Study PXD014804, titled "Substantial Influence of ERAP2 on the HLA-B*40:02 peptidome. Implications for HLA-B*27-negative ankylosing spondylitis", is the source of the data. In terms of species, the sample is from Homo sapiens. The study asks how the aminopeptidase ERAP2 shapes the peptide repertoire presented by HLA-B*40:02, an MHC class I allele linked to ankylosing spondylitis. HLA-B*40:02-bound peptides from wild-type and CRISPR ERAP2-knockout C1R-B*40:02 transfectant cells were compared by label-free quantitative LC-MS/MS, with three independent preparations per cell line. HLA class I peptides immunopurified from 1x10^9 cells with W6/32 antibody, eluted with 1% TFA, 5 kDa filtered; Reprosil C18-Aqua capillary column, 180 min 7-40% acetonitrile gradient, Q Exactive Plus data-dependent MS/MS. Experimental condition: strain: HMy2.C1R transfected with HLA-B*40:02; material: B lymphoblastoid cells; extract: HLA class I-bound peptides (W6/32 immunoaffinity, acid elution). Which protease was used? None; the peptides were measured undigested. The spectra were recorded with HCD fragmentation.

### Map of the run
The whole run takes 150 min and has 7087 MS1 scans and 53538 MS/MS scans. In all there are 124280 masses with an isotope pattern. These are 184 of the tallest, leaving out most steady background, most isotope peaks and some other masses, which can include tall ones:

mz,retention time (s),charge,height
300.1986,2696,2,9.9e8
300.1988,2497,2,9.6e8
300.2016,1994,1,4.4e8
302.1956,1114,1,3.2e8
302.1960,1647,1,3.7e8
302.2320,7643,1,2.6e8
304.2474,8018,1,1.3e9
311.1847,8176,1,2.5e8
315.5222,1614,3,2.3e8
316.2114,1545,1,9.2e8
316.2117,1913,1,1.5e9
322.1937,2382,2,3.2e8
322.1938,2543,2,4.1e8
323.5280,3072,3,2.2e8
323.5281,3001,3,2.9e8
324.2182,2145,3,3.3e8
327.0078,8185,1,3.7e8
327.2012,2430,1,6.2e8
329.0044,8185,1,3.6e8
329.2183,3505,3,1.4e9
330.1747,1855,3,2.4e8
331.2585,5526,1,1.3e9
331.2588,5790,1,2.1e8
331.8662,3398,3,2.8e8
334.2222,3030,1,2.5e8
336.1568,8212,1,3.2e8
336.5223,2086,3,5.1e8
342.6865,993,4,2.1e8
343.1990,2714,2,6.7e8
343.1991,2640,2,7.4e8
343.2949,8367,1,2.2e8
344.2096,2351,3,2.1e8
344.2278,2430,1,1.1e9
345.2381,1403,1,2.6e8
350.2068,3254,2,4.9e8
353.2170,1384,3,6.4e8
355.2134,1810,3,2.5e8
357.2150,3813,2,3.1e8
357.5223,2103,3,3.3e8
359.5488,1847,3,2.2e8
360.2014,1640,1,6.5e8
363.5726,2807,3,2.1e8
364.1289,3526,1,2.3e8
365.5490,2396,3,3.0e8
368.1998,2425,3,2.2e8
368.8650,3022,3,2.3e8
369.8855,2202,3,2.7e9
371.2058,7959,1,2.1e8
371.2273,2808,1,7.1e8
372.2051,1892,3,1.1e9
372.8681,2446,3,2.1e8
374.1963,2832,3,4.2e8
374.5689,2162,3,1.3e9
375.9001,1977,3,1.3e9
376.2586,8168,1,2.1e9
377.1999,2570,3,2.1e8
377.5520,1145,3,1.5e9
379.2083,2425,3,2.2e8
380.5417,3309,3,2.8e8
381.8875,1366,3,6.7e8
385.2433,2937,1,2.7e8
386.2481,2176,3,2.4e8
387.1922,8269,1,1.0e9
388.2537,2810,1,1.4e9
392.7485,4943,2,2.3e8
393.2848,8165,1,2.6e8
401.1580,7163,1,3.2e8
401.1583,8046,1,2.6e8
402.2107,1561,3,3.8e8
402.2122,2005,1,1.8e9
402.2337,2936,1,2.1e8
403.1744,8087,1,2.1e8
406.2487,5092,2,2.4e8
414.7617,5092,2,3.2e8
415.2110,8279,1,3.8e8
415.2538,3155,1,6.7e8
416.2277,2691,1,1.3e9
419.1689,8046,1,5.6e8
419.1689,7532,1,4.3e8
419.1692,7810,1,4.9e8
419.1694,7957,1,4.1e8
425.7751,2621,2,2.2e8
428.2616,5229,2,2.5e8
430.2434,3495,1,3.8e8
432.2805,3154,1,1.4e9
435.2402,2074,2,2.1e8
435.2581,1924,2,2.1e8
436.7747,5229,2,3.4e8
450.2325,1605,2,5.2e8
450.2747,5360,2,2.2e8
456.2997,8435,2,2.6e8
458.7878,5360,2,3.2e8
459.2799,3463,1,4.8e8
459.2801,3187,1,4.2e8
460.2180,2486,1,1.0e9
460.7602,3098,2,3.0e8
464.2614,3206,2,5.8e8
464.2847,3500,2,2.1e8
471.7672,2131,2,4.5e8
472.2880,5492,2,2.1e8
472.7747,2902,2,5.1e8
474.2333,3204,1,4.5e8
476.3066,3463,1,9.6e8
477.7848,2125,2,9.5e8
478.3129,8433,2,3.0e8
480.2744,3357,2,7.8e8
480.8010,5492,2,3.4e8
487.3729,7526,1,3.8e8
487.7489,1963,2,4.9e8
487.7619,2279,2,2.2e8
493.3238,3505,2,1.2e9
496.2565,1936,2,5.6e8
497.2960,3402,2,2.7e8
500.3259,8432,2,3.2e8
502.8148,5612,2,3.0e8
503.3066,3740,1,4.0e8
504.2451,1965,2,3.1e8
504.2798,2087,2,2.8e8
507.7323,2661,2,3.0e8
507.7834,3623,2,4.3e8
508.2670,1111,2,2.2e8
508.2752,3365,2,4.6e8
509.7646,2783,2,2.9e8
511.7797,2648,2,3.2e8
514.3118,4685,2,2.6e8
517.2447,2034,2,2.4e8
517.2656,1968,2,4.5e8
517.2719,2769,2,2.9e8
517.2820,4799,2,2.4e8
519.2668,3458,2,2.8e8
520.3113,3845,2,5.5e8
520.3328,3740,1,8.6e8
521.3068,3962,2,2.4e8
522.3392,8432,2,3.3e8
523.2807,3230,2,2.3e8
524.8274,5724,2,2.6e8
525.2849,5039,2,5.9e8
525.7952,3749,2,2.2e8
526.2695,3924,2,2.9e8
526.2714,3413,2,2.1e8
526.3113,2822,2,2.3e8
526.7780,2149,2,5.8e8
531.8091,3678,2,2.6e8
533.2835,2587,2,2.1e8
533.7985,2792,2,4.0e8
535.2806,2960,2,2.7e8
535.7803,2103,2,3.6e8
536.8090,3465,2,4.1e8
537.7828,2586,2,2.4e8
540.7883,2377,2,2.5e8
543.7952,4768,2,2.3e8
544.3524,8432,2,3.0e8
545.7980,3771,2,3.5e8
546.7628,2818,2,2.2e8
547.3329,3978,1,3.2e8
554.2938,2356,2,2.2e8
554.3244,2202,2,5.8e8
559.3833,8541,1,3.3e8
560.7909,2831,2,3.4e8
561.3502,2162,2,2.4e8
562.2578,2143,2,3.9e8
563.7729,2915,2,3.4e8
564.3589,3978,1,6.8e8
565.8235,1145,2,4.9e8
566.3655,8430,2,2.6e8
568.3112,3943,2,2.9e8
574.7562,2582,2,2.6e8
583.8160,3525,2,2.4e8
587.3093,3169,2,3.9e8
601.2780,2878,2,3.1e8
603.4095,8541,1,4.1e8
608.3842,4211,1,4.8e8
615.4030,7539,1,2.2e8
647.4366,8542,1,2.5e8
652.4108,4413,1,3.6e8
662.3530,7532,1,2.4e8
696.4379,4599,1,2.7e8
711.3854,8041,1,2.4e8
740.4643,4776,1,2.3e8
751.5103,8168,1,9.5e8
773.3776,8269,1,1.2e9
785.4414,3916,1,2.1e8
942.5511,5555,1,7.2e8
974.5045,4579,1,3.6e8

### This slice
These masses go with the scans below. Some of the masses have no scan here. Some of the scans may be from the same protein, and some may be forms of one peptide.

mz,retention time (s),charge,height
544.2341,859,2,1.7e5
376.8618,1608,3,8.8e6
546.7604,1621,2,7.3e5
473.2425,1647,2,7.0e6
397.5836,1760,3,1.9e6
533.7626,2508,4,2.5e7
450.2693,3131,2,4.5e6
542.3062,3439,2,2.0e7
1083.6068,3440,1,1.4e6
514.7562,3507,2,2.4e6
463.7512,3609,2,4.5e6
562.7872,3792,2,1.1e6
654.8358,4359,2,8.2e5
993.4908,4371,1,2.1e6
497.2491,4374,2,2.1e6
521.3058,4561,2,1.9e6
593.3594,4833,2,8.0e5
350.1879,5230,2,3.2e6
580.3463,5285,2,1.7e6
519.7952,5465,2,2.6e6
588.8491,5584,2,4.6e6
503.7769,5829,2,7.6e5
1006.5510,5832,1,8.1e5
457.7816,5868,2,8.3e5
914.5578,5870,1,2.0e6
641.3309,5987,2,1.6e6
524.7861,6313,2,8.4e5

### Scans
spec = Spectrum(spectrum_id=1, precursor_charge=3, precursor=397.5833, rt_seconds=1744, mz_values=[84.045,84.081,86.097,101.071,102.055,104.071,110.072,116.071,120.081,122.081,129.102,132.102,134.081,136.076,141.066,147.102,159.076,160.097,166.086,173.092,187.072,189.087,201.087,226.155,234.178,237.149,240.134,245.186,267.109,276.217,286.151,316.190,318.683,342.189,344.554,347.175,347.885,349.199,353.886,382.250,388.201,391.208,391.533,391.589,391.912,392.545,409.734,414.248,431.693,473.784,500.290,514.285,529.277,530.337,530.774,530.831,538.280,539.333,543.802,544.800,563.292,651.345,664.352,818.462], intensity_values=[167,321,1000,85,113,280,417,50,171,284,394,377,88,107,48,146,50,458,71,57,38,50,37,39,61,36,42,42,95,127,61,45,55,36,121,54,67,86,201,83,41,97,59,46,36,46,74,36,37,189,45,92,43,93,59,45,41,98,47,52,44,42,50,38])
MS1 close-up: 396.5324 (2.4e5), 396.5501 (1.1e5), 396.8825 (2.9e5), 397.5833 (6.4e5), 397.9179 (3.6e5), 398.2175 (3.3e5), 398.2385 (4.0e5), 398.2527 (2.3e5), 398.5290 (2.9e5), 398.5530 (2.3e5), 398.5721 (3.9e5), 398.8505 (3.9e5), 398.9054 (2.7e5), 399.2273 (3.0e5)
Ranked matches:
* HEARVPKKIL [60%]
* KKLSVMMKLL [10%]
* anything else [30%]
From: Retinal rod rhodopsin-sensitive cGMP 3',5'-cyclic phosphodiesterase subunit delta (PDE6D, O43924), if the peptide is right
Annotated peaks for the first candidate:
132.102  y1
245.186  y2
267.109  b2
818.462  b7
409.734  b7++
473.784  b8++
391.912  precursor-NH3+++
84.045  Imm-E-H2O
84.081  Imm-K-NH3
86.097  Imm-L/I
102.055  Imm-E
110.072  Imm-H

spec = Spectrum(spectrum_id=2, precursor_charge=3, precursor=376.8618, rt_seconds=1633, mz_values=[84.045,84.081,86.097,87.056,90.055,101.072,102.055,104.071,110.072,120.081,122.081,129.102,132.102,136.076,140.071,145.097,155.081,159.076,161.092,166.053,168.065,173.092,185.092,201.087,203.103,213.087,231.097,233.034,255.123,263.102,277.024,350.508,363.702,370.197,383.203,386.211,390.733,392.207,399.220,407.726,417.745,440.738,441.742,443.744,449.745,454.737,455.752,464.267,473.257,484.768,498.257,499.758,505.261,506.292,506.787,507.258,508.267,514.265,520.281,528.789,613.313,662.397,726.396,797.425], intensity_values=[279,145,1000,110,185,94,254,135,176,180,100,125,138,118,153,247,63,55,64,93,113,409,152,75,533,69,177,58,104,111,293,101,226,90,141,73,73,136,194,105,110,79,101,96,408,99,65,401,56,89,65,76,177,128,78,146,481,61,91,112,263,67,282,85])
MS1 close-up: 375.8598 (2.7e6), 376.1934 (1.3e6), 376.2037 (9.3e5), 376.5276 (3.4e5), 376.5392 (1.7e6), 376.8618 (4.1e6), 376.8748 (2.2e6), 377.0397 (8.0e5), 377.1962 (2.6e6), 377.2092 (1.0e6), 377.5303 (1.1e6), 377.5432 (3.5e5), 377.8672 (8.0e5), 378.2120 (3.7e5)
Ranked matches:
* TETALYRKM[+15.9949] [99%]
From: Peptidyl-prolyl cis-trans isomerase FKBP8 (FKBP8, Q14318)
Annotated peaks:
166.053  y1
613.313  y4
726.396  y5
363.702  y5++
399.220  y6++
449.745  y7++
514.265  y8++
231.097  b2
662.397  y5-CH4SO
417.745  y7-CH4SO++
440.738  y7-H2O++
505.261  y8-H2O++
213.087  b2-H2O
498.257  b5-H2O
473.257  b8-H2O++
203.103  a2
84.045  Imm-E-H2O
84.081  Imm-K-NH3
86.097  Imm-L/I
102.055  Imm-E
136.076  Imm-Y

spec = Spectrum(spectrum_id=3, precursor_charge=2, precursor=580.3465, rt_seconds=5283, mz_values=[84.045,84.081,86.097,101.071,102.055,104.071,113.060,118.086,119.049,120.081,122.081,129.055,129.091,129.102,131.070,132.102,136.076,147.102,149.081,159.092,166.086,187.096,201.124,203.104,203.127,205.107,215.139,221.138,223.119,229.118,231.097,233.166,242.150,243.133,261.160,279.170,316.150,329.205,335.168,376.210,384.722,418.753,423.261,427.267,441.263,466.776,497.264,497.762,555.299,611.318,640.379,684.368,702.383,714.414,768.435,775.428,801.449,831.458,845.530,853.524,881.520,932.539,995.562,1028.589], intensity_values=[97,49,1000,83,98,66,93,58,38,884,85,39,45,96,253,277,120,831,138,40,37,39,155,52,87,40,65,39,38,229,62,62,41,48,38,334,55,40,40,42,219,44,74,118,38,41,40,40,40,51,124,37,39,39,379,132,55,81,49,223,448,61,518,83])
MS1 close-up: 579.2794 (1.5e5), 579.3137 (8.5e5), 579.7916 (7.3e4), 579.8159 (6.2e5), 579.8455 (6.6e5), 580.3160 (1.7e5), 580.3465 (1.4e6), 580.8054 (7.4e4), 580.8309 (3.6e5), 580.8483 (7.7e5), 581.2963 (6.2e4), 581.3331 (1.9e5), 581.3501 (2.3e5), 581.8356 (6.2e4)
Ranked matches:
* IERLQQIFL [99%]
From: Nuclear cap-binding protein subunit 1 (NCBP1, Q09161)
Annotated peaks:
132.102  y1
279.170  y2
243.133  b2
640.379  b5
768.435  b6
384.722  b6++
881.520  b7
441.263  b7++
1028.589  b8
261.160  y2-H2O
376.210  b6-NH3++
215.139  a2
853.524  a7
242.150  int(LQ)
84.045  Imm-E-H2O
86.097  Imm-L/I
101.071  Imm-Q
102.055  Imm-E
120.081  Imm-F

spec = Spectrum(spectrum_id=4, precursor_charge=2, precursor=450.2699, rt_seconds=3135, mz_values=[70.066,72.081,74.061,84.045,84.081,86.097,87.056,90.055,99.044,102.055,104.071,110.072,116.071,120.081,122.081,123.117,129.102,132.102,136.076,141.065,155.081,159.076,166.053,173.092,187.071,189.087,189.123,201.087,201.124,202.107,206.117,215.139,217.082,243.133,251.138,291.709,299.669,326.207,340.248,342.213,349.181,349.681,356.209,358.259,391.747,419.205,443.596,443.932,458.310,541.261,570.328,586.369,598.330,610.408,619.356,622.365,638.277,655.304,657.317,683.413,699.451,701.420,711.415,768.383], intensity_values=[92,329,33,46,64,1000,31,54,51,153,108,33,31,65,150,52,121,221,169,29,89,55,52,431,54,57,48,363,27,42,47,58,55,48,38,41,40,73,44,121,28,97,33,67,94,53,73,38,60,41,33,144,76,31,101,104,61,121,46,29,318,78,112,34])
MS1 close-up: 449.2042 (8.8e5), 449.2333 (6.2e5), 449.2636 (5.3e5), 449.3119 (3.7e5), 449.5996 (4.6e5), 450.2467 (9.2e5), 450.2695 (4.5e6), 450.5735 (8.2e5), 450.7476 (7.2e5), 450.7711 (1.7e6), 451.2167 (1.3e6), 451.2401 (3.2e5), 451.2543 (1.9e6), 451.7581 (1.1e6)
Ranked matches:
* AELQRLVA [99%]
From: Mitochondrial import inner membrane translocase subunit Tim8 B (TIMM8B, Q9Y5J9)
Annotated peaks:
90.055  y1
189.123  y2
458.310  y4
586.369  y5
699.451  y6
201.087  b2
598.330  b5
299.669  b5++
711.415  b6
356.209  b6++
173.092  a2
215.139  int(EL-CO)
243.133  int(EL)
72.081  Imm-V
84.045  Imm-E-H2O
86.097  Imm-L/I
102.055  Imm-E

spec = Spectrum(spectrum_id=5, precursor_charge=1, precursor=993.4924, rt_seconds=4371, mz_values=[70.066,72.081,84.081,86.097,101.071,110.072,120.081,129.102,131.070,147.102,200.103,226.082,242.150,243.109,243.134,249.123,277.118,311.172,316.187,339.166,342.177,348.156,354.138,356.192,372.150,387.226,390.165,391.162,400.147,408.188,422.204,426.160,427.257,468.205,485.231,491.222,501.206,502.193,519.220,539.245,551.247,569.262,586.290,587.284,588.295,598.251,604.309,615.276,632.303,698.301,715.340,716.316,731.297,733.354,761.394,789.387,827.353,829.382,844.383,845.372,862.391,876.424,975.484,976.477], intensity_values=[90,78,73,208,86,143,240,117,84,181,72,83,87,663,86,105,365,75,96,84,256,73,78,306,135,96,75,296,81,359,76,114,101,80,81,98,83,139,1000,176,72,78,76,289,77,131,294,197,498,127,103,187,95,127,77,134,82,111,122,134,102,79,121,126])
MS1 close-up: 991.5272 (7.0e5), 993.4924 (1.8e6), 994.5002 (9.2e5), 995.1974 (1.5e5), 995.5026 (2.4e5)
Ranked matches:
* FENQITEL [99%]
From: CDK5 regulatory subunit-associated protein 2 (CDK5RAP2, Q96SN8)
Annotated peaks:
277.118  b2
391.162  b3
519.220  b4
632.303  b5
733.354  b6
862.391  b7
243.134  y2-H2O
829.382  y7-NH3
501.206  b4-H2O
502.193  b4-NH3
615.276  b5-NH3
715.340  b6-H2O
716.316  b6-NH3
844.383  b7-H2O
845.372  b7-NH3
249.123  a2
491.222  a4
604.309  a5
975.484  precursor-H2O
976.477  precursor-NH3
242.150  int(QI)
243.109  int(NQ)
354.138  int(ENQ-H2O)
356.192  int(NQI)
372.150  int(ENQ)
86.097  Imm-L/I
101.071  Imm-Q
120.081  Imm-F

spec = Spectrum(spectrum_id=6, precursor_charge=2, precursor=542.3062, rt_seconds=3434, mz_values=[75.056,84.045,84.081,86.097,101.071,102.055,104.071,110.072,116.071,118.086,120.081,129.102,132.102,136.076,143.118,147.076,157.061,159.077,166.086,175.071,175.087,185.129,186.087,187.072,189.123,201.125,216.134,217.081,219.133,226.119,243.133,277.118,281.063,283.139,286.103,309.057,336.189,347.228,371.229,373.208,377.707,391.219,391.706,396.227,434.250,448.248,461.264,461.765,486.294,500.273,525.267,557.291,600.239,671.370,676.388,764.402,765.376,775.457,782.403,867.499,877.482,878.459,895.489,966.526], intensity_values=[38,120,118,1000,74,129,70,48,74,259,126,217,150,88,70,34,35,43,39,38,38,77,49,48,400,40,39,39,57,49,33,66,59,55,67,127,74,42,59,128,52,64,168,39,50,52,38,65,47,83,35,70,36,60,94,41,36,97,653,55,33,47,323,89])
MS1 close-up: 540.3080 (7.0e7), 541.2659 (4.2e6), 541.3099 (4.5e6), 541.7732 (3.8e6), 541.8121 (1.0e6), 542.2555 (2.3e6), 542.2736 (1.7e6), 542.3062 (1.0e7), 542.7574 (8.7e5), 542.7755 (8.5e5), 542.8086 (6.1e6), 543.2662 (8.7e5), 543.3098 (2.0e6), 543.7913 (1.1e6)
Ranked matches:
* KELEGPQIAV [99%]
From: ADP-ribosylation factor-binding protein GGA3 (GGA3, Q9NZ52)
Annotated peaks:
118.086  y1
189.123  y2
371.229  b3
500.273  b4
557.291  b5
782.403  b7
391.706  b7++
895.489  b8
448.248  b8++
966.526  b9
765.376  b7-NH3
877.482  b8-H2O
878.459  b8-NH3
867.499  a8
159.077  int(EG-CO)
185.129  int(IA)
187.072  int(EG)
226.119  int(PQ)
243.133  int(EL)
283.139  int(GPQ)
396.227  int(GPQI)
84.045  Imm-E-H2O
84.081  Imm-K-NH3
86.097  Imm-L/I
101.071  Imm-Q
102.055  Imm-E

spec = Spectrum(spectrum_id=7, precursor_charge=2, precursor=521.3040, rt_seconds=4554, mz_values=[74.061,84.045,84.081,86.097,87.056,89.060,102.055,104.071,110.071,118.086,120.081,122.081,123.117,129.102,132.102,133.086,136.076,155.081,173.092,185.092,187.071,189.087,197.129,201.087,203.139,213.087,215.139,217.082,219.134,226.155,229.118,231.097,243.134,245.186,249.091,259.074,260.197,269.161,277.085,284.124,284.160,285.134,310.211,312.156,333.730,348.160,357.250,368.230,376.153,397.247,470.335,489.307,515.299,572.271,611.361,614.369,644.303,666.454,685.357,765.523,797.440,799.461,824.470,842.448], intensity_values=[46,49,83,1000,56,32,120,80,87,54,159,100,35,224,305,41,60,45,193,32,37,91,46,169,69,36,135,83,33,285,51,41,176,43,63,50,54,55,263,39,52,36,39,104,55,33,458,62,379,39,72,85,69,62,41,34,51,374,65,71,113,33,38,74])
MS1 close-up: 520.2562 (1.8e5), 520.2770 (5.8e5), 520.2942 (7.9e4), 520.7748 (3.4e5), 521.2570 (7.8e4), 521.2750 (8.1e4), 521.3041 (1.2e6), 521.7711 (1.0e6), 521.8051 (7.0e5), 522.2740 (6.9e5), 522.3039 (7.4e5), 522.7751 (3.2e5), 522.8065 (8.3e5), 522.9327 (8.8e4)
Ranked matches:
* M[+15.9949]EVPVLPKI [99%]
From: Nuclear pore complex protein Nup153 (NUP153, P49790)
Annotated peaks:
132.102  y1
260.197  y2
357.250  y3
470.335  y4
666.454  y6
333.730  y6++
765.523  y7
277.085  b2
376.153  b3
572.271  b5
685.357  b6
213.087  b2-CH4SO
259.074  b2-H2O
312.156  b3-CH4SO
249.091  a2
348.160  a3
489.307  precursor-CH4SO++
197.129  int(VP)
226.155  int(PK)
229.118  int(EV)
310.211  int(PVL)
84.045  Imm-E-H2O
84.081  Imm-K-NH3
86.097  Imm-L/I
102.055  Imm-E

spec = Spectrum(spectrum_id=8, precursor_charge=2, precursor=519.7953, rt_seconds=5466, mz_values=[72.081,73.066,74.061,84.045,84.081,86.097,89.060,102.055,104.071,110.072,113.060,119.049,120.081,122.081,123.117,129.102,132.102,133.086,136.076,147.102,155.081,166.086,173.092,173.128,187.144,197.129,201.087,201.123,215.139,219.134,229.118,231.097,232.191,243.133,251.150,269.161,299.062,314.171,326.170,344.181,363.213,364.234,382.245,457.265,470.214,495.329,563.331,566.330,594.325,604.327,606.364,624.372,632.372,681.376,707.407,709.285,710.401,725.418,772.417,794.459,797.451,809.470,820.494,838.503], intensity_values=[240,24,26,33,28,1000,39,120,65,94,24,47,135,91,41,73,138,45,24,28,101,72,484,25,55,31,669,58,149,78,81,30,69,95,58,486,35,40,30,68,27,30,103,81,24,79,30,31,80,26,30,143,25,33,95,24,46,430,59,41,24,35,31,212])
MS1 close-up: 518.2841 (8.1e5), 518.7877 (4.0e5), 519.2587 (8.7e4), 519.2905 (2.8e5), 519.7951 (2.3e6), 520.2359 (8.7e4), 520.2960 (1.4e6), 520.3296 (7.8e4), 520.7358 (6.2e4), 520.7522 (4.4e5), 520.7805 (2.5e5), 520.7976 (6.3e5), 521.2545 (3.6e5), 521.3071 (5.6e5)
Ranked matches:
* AEITELIHI [99%]
From: All trans-polyprenyl-diphosphate synthase PDSS2 (PDSS2, Q86YH6)
Annotated peaks:
132.102  y1
269.161  y2
382.245  y3
495.329  y4
624.372  y5
725.418  y6
363.213  y6++
838.503  y7
201.087  b2
314.171  b3
251.150  y2-H2O
364.234  y3-H2O
606.364  y5-H2O
707.407  y6-H2O
820.494  y7-H2O
173.092  a2
187.144  int(IT-CO)
197.129  int(IT-H2O)
215.139  int(IT)
231.097  int(TE)
243.133  int(EI)
326.170  int(EIT-H2O)
344.181  int(EIT)
457.265  int(ITEL)
74.061  Imm-T
84.045  Imm-E-H2O
86.097  Imm-L/I
102.055  Imm-E
110.072  Imm-H

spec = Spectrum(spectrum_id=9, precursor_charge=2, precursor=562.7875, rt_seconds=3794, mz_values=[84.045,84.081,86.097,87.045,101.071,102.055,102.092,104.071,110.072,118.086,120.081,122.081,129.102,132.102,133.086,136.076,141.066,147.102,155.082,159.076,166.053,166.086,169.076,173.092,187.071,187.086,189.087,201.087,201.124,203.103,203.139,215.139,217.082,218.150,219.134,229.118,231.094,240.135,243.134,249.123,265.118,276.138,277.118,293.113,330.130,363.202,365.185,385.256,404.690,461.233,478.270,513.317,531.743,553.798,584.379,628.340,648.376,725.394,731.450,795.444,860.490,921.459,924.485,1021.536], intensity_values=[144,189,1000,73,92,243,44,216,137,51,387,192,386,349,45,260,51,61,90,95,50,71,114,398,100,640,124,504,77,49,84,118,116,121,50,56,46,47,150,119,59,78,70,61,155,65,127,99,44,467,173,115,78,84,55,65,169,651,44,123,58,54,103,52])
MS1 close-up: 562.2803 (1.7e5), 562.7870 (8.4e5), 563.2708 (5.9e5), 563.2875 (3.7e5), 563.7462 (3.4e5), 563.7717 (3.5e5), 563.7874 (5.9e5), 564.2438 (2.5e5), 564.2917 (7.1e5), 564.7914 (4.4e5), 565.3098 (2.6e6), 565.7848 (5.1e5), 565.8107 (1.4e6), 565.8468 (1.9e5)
Ranked matches:
* AEEFGIIM[+15.9949]KA [99%]
From: Ubiquitin carboxyl-terminal hydrolase 8 (USP8, P40818)
Annotated peaks:
218.150  y2
365.185  y3
478.270  y4
648.376  y6
795.444  y7
924.485  y8
201.087  b2
330.130  b3
201.124  y2-NH3
584.379  y6-CH4SO
731.450  y7-CH4SO
860.490  y8-CH4SO
173.092  a2
84.045  Imm-E-H2O
84.081  Imm-K-NH3
86.097  Imm-L/I
102.055  Imm-E
120.081  Imm-F

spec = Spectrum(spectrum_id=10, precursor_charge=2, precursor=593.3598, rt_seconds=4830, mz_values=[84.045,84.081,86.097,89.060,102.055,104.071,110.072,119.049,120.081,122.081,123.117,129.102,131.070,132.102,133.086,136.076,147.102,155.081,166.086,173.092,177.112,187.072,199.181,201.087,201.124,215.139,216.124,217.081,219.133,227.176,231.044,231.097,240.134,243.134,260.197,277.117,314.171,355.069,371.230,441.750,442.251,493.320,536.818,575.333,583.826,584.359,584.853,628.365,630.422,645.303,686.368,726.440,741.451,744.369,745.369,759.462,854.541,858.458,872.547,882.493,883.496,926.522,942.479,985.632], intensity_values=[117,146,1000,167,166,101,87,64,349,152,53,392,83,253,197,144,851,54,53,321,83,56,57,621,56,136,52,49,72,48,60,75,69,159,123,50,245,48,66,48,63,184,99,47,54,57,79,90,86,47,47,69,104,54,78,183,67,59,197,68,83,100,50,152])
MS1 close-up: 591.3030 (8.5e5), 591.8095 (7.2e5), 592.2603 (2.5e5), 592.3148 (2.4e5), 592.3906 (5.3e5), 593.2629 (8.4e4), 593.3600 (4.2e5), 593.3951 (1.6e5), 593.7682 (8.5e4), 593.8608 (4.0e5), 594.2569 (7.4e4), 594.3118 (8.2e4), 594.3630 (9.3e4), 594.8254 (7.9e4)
Ranked matches:
* AELLEKLEKL [99%]
From: CDK5 regulatory subunit-associated protein 2 (CDK5RAP2, Q96SN8)
Annotated peaks:
132.102  y1
260.197  y2
630.422  y5
759.462  y6
872.547  y7
985.632  y8
493.320  y8++
201.087  b2
314.171  b3
926.522  b8
371.230  y3-H2O
741.451  y6-H2O
854.541  y7-H2O
173.092  a2
584.359  precursor-H2O++
199.181  int(LL-CO)
215.139  int(EL-CO)
227.176  int(LL)
243.134  int(EL)
84.045  Imm-E-H2O
84.081  Imm-K-NH3
86.097  Imm-L/I
102.055  Imm-E

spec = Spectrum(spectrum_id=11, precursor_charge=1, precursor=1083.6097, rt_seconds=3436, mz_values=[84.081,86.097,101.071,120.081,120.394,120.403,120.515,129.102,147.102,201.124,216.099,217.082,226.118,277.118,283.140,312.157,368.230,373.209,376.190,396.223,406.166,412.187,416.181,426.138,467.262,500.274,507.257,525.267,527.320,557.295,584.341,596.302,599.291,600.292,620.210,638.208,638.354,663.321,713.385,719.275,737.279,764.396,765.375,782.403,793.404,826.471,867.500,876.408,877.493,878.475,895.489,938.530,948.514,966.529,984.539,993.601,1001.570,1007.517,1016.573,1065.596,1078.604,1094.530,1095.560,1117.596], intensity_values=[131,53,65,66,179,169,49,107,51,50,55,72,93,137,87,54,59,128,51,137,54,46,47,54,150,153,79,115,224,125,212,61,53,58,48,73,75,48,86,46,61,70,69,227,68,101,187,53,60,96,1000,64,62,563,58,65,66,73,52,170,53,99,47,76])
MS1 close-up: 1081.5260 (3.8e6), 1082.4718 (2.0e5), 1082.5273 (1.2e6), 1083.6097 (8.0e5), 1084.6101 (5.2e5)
Same neutral mass as scan 6, in a different charge state and at about the same time. Recurring here: that scan's b4, b5, b7, b8 and b9.
Ranked matches:
* KELEGPQIAV [99%]
From: ADP-ribosylation factor-binding protein GGA3 (GGA3, Q9NZ52)
Annotated peaks:
527.320  y5
584.341  y6
713.385  y7
826.471  y8
500.274  b4
557.295  b5
782.403  b7
895.489  b8
966.529  b9
764.396  b7-H2O
765.375  b7-NH3
948.514  b9-H2O
867.500  a8
938.530  a9
1065.596  precursor-H2O
226.118  int(PQ)
283.140  int(GPQ)
396.223  int(GPQI)
412.187  int(EGPQ)
84.081  Imm-K-NH3
86.097  Imm-L/I
101.071  Imm-Q

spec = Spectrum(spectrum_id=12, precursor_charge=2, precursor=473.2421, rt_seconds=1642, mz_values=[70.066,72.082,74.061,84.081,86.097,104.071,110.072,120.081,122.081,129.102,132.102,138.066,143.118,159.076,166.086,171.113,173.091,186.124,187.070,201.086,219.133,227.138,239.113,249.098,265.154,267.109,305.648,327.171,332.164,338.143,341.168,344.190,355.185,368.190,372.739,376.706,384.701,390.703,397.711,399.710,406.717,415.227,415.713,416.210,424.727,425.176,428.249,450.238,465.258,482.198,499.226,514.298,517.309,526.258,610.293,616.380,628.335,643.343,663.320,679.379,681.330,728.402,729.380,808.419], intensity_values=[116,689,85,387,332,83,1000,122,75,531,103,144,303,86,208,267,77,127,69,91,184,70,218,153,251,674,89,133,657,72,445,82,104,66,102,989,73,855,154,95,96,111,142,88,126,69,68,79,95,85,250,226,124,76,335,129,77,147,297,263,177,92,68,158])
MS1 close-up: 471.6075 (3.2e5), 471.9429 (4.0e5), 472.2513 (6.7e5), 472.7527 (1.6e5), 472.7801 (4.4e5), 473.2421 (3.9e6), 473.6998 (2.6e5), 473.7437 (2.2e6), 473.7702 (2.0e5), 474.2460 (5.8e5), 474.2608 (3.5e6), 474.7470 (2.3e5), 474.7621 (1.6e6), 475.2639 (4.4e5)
Ranked matches:
* HEASGKAVF [99%]
From: Argininosuccinate lyase (ASL, P04424)
Annotated peaks:
166.086  y1
265.154  y2
679.379  y7
808.419  y8
267.109  b2
338.143  b3
425.176  b4
482.198  b5
610.293  b6
305.648  b6++
681.330  b7
341.168  b7++
390.703  b8++
249.098  b2-H2O
663.320  b7-H2O
332.164  b7-H2O++
239.113  a2
143.118  int(AV-CO)
159.076  int(AS)
171.113  int(AV)
173.091  int(EA-CO)
186.124  int(GK)
201.086  int(EA)
344.190  int(ASGK)
72.082  Imm-V
84.081  Imm-K-NH3
110.072  Imm-H
120.081  Imm-F

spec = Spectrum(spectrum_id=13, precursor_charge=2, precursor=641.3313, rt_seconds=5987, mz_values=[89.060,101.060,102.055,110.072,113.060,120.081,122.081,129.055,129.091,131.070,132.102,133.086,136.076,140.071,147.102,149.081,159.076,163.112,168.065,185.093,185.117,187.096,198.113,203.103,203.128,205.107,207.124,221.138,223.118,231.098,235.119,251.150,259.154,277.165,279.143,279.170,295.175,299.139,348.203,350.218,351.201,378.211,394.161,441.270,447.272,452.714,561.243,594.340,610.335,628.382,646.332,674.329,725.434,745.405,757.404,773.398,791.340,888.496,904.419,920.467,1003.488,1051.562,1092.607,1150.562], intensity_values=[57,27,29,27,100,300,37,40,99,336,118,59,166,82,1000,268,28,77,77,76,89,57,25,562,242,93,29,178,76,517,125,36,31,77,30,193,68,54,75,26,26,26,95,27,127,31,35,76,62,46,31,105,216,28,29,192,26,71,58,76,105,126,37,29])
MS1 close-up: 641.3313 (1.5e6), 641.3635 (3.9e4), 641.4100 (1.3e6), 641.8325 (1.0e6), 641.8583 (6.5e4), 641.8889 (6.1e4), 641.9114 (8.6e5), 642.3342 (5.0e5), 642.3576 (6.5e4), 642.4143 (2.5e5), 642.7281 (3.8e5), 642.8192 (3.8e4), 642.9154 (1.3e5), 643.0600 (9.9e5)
Ranked matches:
* TEYYPHLVFL [99%]
From: Nonsense-mediated mRNA decay factor SMG9 (SMG9, Q9H0W8)
Annotated peaks:
132.102  y1
279.170  y2
628.382  y5
725.434  y6
888.496  y7
1051.562  y8
231.098  b2
394.161  b3
791.340  b6
904.419  b7
452.714  b7++
1003.488  b8
1150.562  b9
203.103  a2
348.203  int(PHL)
350.218  int(HLV)
447.272  int(PHLV)
561.243  int(YYPH)
594.340  int(PHLVF)
102.055  Imm-E
110.072  Imm-H
120.081  Imm-F
136.076  Imm-Y

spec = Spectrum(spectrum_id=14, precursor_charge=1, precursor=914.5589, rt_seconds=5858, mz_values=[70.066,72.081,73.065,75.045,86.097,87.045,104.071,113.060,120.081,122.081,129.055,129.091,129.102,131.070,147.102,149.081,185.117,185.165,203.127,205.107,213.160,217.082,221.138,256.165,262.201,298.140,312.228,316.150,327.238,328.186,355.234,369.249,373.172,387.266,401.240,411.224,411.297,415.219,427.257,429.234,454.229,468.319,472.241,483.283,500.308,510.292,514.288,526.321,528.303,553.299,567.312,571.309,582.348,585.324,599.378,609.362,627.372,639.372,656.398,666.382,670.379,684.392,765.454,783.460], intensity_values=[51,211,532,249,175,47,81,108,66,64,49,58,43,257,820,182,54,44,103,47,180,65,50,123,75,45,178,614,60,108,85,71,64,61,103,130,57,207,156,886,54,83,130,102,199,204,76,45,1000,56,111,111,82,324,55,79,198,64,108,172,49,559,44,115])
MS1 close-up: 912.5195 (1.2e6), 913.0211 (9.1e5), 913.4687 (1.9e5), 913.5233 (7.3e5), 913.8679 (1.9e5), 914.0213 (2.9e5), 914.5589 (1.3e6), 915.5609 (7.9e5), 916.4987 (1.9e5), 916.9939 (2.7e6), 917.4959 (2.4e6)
Ranked matches:
* TDVLVVGVL [99%]
From: Nonsense-mediated mRNA decay factor SMG9 (SMG9, Q9H0W8)
Annotated peaks:
217.082  b2
316.150  b3
429.234  b4
528.303  b5
627.372  b6
684.392  b7
783.460  b8
213.160  y2-H2O
369.249  y4-H2O
411.224  b4-H2O
510.292  b5-H2O
609.362  b6-H2O
666.382  b7-H2O
765.454  b8-H2O
401.240  a4
500.308  a5
599.378  a6
656.398  a7
256.165  int(VVG)
312.228  int(VLV)
328.186  int(DVL)
355.234  int(VVGV)
411.297  int(VLVV)
427.257  int(DVLV)
72.081  Imm-V
86.097  Imm-L/I

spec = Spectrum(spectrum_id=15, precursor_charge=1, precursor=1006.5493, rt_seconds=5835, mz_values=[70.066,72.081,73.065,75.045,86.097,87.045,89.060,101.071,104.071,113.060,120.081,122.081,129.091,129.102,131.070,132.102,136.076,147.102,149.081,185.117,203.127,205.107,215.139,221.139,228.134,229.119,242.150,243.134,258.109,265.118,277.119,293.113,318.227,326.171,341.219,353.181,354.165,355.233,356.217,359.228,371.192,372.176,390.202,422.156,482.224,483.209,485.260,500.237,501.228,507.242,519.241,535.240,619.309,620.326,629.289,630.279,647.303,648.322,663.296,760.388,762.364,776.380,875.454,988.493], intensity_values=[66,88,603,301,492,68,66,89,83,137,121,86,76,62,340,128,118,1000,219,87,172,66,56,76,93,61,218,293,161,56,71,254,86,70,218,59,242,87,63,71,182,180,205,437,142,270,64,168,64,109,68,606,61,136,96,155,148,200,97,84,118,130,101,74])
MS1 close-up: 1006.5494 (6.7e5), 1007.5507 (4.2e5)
Ranked matches:
* YEELIQVL [99%]
From: CDK5 regulatory subunit-associated protein 2 (CDK5RAP2, Q96SN8)
Annotated peaks:
132.102  y1
359.228  y3
293.113  b2
422.156  b3
535.240  b4
648.322  b5
776.380  b6
875.454  b7
341.219  y3-H2O
265.118  a2
507.242  a4
620.326  a5
354.165  int(EEL-H2O)
355.233  int(LIQ)
356.217  int(ELI)
372.176  int(EEL)
485.260  int(EELI)
72.081  Imm-V
86.097  Imm-L/I
101.071  Imm-Q
136.076  Imm-Y

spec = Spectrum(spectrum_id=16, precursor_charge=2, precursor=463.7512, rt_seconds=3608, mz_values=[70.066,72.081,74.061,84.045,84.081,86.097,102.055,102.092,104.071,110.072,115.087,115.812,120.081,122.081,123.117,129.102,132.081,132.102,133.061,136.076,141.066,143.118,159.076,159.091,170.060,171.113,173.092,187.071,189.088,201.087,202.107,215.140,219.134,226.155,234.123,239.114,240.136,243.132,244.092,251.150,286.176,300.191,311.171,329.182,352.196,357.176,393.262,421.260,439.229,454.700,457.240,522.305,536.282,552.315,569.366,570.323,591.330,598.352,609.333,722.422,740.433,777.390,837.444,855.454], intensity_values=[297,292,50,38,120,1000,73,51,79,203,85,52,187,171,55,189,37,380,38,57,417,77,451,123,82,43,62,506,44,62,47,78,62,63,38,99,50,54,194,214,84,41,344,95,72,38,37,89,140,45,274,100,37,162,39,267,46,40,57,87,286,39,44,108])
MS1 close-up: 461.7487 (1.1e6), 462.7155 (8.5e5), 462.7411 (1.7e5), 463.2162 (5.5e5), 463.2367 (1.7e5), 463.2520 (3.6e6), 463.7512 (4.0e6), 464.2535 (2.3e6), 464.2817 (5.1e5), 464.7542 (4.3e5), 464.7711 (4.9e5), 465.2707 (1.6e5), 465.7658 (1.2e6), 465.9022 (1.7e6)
Ranked matches:
* ADGLIHTSL [99%]
From: Phosphatidylinositol-3,5-bisphosphate 3-phosphatase MTMR14 (MTMR14, Q8NCE2)
Annotated peaks:
132.102  y1
219.134  y2
457.240  y4
570.323  y5
740.433  y7
855.454  y8
187.071  b2
244.092  b3
357.176  b4
439.229  y4-H2O
552.315  y5-H2O
722.422  y7-H2O
837.444  y8-H2O
777.390  b8-H2O
159.076  a2
329.182  a4
143.118  int(GL-CO)
171.113  int(GL)
189.088  int(TS)
239.114  int(HT)
251.150  int(IH)
352.196  int(IHT)
74.061  Imm-T
86.097  Imm-L/I
110.072  Imm-H

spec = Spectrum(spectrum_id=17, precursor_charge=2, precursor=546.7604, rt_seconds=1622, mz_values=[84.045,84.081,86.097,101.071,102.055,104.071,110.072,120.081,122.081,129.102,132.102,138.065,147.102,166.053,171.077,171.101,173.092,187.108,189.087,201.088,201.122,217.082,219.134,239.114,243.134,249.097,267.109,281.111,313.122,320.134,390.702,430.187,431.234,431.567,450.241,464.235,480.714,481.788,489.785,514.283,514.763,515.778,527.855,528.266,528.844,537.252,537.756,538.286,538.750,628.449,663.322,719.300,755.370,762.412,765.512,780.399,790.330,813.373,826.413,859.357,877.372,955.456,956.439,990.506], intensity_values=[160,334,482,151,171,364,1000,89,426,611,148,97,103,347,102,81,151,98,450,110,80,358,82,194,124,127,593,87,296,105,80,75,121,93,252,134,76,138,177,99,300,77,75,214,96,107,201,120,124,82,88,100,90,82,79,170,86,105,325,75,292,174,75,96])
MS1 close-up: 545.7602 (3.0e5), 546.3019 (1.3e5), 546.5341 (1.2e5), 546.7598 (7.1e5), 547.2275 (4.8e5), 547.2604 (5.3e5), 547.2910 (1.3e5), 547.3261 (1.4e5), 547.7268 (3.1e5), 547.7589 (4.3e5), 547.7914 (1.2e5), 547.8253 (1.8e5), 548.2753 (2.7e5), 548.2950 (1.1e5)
Relative to scan 12, the neutral mass is about 147.04 Da heavier. Shared peaks include that scan's b2 and b8++. Shifted by that mass: scan 12's y1 to 313.122 (y2 here), y7 to 826.413 (y8 here), y8 to 955.456 (y9 here).
Ranked matches:
* HEASGKAVFM[+15.9949] [99%]
From: Argininosuccinate lyase (ASL, P04424)
Annotated peaks:
166.053  y1
313.122  y2
755.370  y7
826.413  y8
955.456  y9
267.109  b2
780.399  b8
390.702  b8++
464.235  b9++
762.412  y8-CH4SO
249.097  b2-H2O
320.134  b3-H2O
663.322  b7-H2O
239.114  a2
514.763  precursor-CH4SO++
537.756  precursor-H2O++
84.045  Imm-E-H2O
84.081  Imm-K-NH3
102.055  Imm-E
110.072  Imm-H
120.081  Imm-F

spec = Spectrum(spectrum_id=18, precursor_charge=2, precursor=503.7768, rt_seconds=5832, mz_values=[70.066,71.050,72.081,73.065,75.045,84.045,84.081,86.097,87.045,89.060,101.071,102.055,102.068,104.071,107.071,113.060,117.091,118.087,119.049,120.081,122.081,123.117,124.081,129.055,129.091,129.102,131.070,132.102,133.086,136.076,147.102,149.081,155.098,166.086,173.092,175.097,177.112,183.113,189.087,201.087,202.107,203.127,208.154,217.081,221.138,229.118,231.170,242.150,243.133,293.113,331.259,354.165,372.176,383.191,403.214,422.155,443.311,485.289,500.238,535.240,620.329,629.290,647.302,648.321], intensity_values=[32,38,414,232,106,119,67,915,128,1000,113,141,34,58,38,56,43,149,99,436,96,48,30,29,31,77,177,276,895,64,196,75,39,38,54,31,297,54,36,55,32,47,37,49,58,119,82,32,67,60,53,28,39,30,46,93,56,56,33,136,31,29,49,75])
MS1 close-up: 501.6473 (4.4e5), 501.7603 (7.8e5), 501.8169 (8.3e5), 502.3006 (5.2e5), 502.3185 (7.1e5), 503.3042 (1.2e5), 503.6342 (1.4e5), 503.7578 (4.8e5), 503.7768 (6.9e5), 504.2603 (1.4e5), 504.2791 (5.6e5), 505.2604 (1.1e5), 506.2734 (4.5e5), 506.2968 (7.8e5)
The same neutral mass as scan 15, in a different charge state and at about the same time. The peaks in common include scan 15's b2, b3, b4, b5 and y1.
Ranked matches:
* YEELIQVL [98%]
From: CDK5 regulatory subunit-associated protein 2 (CDK5RAP2, Q96SN8)
Annotated peaks:
132.102  y1
231.170  y2
293.113  b2
422.155  b3
535.240  b4
648.321  b5
620.329  a5
354.165  int(EEL-H2O)
372.176  int(EEL)
72.081  Imm-V
84.045  Imm-E-H2O
86.097  Imm-L/I
101.071  Imm-Q
102.055  Imm-E
136.076  Imm-Y

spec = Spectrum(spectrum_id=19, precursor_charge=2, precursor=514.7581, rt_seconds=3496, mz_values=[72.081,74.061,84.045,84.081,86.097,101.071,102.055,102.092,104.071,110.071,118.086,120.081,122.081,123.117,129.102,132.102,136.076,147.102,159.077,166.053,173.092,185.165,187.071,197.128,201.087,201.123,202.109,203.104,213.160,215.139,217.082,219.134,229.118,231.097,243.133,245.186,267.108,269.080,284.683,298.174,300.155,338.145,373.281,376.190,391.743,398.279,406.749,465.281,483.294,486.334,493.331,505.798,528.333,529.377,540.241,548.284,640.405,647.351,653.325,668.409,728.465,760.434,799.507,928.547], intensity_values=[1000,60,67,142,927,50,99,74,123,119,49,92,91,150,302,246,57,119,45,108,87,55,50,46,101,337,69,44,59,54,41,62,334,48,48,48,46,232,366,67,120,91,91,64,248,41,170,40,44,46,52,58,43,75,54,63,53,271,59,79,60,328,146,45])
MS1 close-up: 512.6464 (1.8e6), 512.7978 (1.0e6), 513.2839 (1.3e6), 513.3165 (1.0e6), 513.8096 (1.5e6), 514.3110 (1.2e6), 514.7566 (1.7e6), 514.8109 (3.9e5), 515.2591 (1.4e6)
Ranked matches: no confident match
Part of the spectrum fits: VEAAQGVKIL (2+), giving y1 132.102, b2 229.118, y2 245.186, b3 300.155, y3 373.281, y7 728.465, y8 799.507, y9 928.547

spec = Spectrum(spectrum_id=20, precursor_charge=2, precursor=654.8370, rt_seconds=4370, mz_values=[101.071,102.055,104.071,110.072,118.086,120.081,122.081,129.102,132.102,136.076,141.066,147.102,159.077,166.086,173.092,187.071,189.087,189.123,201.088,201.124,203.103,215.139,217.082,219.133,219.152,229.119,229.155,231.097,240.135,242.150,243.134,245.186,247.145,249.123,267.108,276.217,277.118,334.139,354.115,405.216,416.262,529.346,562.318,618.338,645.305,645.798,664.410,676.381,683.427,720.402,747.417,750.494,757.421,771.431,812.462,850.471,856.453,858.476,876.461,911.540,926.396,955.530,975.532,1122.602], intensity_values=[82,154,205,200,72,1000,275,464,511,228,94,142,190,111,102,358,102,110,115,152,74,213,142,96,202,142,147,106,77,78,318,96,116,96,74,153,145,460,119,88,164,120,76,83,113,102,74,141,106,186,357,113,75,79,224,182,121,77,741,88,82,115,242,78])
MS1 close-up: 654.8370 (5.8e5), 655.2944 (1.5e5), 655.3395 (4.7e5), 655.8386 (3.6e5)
Ranked matches:
* GEFVEAM[+15.9949]IRQL [99%]
From: Nuclear cap-binding protein subunit 1 (NCBP1, Q09161)
Annotated peaks:
132.102  y1
416.262  y3
529.346  y4
676.381  y5
747.417  y6
876.461  y7
975.532  y8
1122.602  y9
187.071  b2
334.139  b3
242.150  y2-H2O
243.134  y2-NH3
812.462  y7-CH4SO
159.077  a2
173.092  int(EA-CO)
201.088  int(EA)
201.124  int(VE-CO)
229.119  int(VE)
247.145  int(FV)
249.123  int(EF-CO)
277.118  int(EF)
101.071  Imm-Q
102.055  Imm-E
120.081  Imm-F

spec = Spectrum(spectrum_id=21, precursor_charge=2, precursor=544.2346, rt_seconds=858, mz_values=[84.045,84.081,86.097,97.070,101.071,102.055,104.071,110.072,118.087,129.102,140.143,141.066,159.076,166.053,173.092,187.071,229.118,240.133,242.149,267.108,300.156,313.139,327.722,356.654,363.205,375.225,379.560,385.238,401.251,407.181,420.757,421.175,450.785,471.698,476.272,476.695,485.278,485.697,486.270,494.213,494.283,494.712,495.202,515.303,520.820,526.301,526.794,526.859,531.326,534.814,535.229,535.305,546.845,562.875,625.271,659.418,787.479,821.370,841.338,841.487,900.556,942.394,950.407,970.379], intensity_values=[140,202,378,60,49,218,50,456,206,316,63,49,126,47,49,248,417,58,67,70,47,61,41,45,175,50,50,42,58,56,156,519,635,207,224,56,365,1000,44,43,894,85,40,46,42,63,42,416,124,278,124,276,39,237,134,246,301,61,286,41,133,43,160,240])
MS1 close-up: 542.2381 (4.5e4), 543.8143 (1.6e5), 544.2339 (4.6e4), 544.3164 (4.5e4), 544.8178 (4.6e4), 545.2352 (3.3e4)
Ranked matches:
* HERSDSEEV [99%]
From: Microtubule-associated serine/threonine-protein kinase 3 (MAST3, O60307)
Annotated peaks:
118.087  y1
821.370  y7
950.407  y8
267.108  b2
625.271  b5
313.139  b5++
356.654  b6++
841.338  b7
421.175  b7++
970.379  b8
485.697  b8++
229.118  y2-H2O
476.695  b8-H2O++
942.394  a8
535.229  precursor-H2O++
84.045  Imm-E-H2O
102.055  Imm-E
110.072  Imm-H

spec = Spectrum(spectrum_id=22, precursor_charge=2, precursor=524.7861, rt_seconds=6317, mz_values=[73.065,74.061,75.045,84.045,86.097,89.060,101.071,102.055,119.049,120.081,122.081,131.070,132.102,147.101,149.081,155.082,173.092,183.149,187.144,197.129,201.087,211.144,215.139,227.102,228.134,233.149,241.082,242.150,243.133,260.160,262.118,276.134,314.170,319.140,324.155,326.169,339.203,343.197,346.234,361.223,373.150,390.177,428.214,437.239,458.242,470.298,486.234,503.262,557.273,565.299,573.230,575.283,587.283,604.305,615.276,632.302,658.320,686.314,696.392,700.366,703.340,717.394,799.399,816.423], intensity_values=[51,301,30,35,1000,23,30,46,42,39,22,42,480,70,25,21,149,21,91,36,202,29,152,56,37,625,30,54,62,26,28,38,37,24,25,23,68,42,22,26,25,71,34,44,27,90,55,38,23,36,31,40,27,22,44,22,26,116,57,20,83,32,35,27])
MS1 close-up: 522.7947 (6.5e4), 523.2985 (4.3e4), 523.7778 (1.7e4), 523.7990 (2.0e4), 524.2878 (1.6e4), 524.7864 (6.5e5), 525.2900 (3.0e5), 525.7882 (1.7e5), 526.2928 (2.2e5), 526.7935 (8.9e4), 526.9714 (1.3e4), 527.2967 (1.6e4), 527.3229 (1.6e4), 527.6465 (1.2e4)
Ranked matches:
* AELNFGAITL [99%]
From: Argininosuccinate lyase (ASL, P04424)
Annotated peaks:
132.102  y1
233.149  y2
346.234  y3
201.087  b2
314.170  b3
428.214  b4
575.283  b5
632.302  b6
703.340  b7
816.423  b8
215.139  y2-H2O
717.394  y7-H2O
557.273  b5-H2O
615.276  b6-NH3
686.314  b7-NH3
799.399  b8-NH3
173.092  a2
604.305  a6
228.134  int(LN)
242.150  int(GAI)
243.133  int(EL)
262.118  int(NF)
276.134  int(FGA)
319.140  int(NFG)
343.197  int(GAIT)
390.177  int(NFGA)
74.061  Imm-T
84.045  Imm-E-H2O
86.097  Imm-L/I
102.055  Imm-E
120.081  Imm-F

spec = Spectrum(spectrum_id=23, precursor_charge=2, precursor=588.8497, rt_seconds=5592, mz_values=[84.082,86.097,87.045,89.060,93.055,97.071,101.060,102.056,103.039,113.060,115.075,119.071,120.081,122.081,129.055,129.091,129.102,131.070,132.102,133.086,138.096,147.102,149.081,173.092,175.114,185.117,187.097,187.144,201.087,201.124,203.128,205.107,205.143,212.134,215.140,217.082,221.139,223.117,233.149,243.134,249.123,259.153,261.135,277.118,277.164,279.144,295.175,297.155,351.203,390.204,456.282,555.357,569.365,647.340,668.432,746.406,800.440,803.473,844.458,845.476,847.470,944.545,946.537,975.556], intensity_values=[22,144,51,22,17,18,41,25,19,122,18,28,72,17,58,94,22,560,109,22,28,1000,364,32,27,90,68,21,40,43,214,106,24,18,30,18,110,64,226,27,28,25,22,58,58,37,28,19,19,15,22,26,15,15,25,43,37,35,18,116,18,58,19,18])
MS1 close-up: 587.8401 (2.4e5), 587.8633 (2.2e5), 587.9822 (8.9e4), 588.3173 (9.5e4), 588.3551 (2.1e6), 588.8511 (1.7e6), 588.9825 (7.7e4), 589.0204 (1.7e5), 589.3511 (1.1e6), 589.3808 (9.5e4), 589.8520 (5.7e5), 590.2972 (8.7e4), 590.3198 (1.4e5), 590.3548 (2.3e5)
Ranked matches:
* FEIKEVVVTL [99%]
From: Intermembrane lipid transfer protein VPS13C (VPS13C, Q709C8)
Annotated peaks:
132.102  y1
233.149  y2
277.118  b2
390.204  b3
647.340  b5
746.406  b6
845.476  b7
944.545  b8
215.140  y2-H2O
249.123  a2
84.082  Imm-K-NH3
86.097  Imm-L/I
102.056  Imm-E
120.081  Imm-F

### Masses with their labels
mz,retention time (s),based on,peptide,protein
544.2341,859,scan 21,HERSDSEEV,MAST3
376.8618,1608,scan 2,TETALYRKM[+15.9949],FKBP8
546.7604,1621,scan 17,HEASGKAVFM[+15.9949],ASL
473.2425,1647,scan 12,HEASGKAVF,ASL
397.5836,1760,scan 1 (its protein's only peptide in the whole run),HEARVPKKIL (uncertain),"PDE6D, if the peptide is right (rests on one peptide)"
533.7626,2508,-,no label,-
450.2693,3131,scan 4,AELQRLVA,TIMM8B
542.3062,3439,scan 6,KELEGPQIAV,GGA3
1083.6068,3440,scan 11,KELEGPQIAV,GGA3
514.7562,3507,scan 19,no label,-
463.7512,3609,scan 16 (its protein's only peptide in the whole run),ADGLIHTSL,MTMR14 (rests on one peptide)
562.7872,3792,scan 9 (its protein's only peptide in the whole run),AEEFGIIM[+15.9949]KA,USP8 (rests on one peptide)
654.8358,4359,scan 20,GEFVEAM[+15.9949]IRQL,NCBP1
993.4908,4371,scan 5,FENQITEL,CDK5RAP2
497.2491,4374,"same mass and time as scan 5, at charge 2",FENQITEL,CDK5RAP2
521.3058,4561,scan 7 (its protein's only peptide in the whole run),M[+15.9949]EVPVLPKI,NUP153 (rests on one peptide)
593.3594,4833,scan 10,AELLEKLEKL,CDK5RAP2
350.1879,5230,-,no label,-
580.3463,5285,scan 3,IERLQQIFL,NCBP1
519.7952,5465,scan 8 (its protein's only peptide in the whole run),AEITELIHI,PDSS2 (rests on one peptide)
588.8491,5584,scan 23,FEIKEVVVTL,VPS13C
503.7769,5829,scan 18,YEELIQVL,CDK5RAP2
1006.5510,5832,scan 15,YEELIQVL,CDK5RAP2
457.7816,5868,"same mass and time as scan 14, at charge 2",TDVLVVGVL,SMG9
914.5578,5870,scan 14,TDVLVVGVL,SMG9
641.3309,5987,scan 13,TEYYPHLVFL,SMG9
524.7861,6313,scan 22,AELNFGAITL,ASL

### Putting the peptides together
- Scans 3 and 20: 2 peptides of Nuclear cap-binding protein subunit 1 (NCBP1, Q09161). These scans cover residues 102-112 and 744-752 of its 790 residues.
- Scans 5, 10, 15 and 18: 3 peptides of CDK5 regulatory subunit-associated protein 2 (CDK5RAP2, Q96SN8). These scans cover residues 63-70, 550-557 and 1306-1315 of its 1893 residues.
- Scans 12, 17 and 22: 3 peptides of Argininosuccinate lyase (ASL, P04424). These scans cover residues 218-227 and 388-397 of its 464 residues.
- Scans 13 and 14: 2 peptides of Nonsense-mediated mRNA decay factor SMG9 (SMG9, Q9H0W8). These scans cover residues 202-210 and 361-370 of its 520 residues.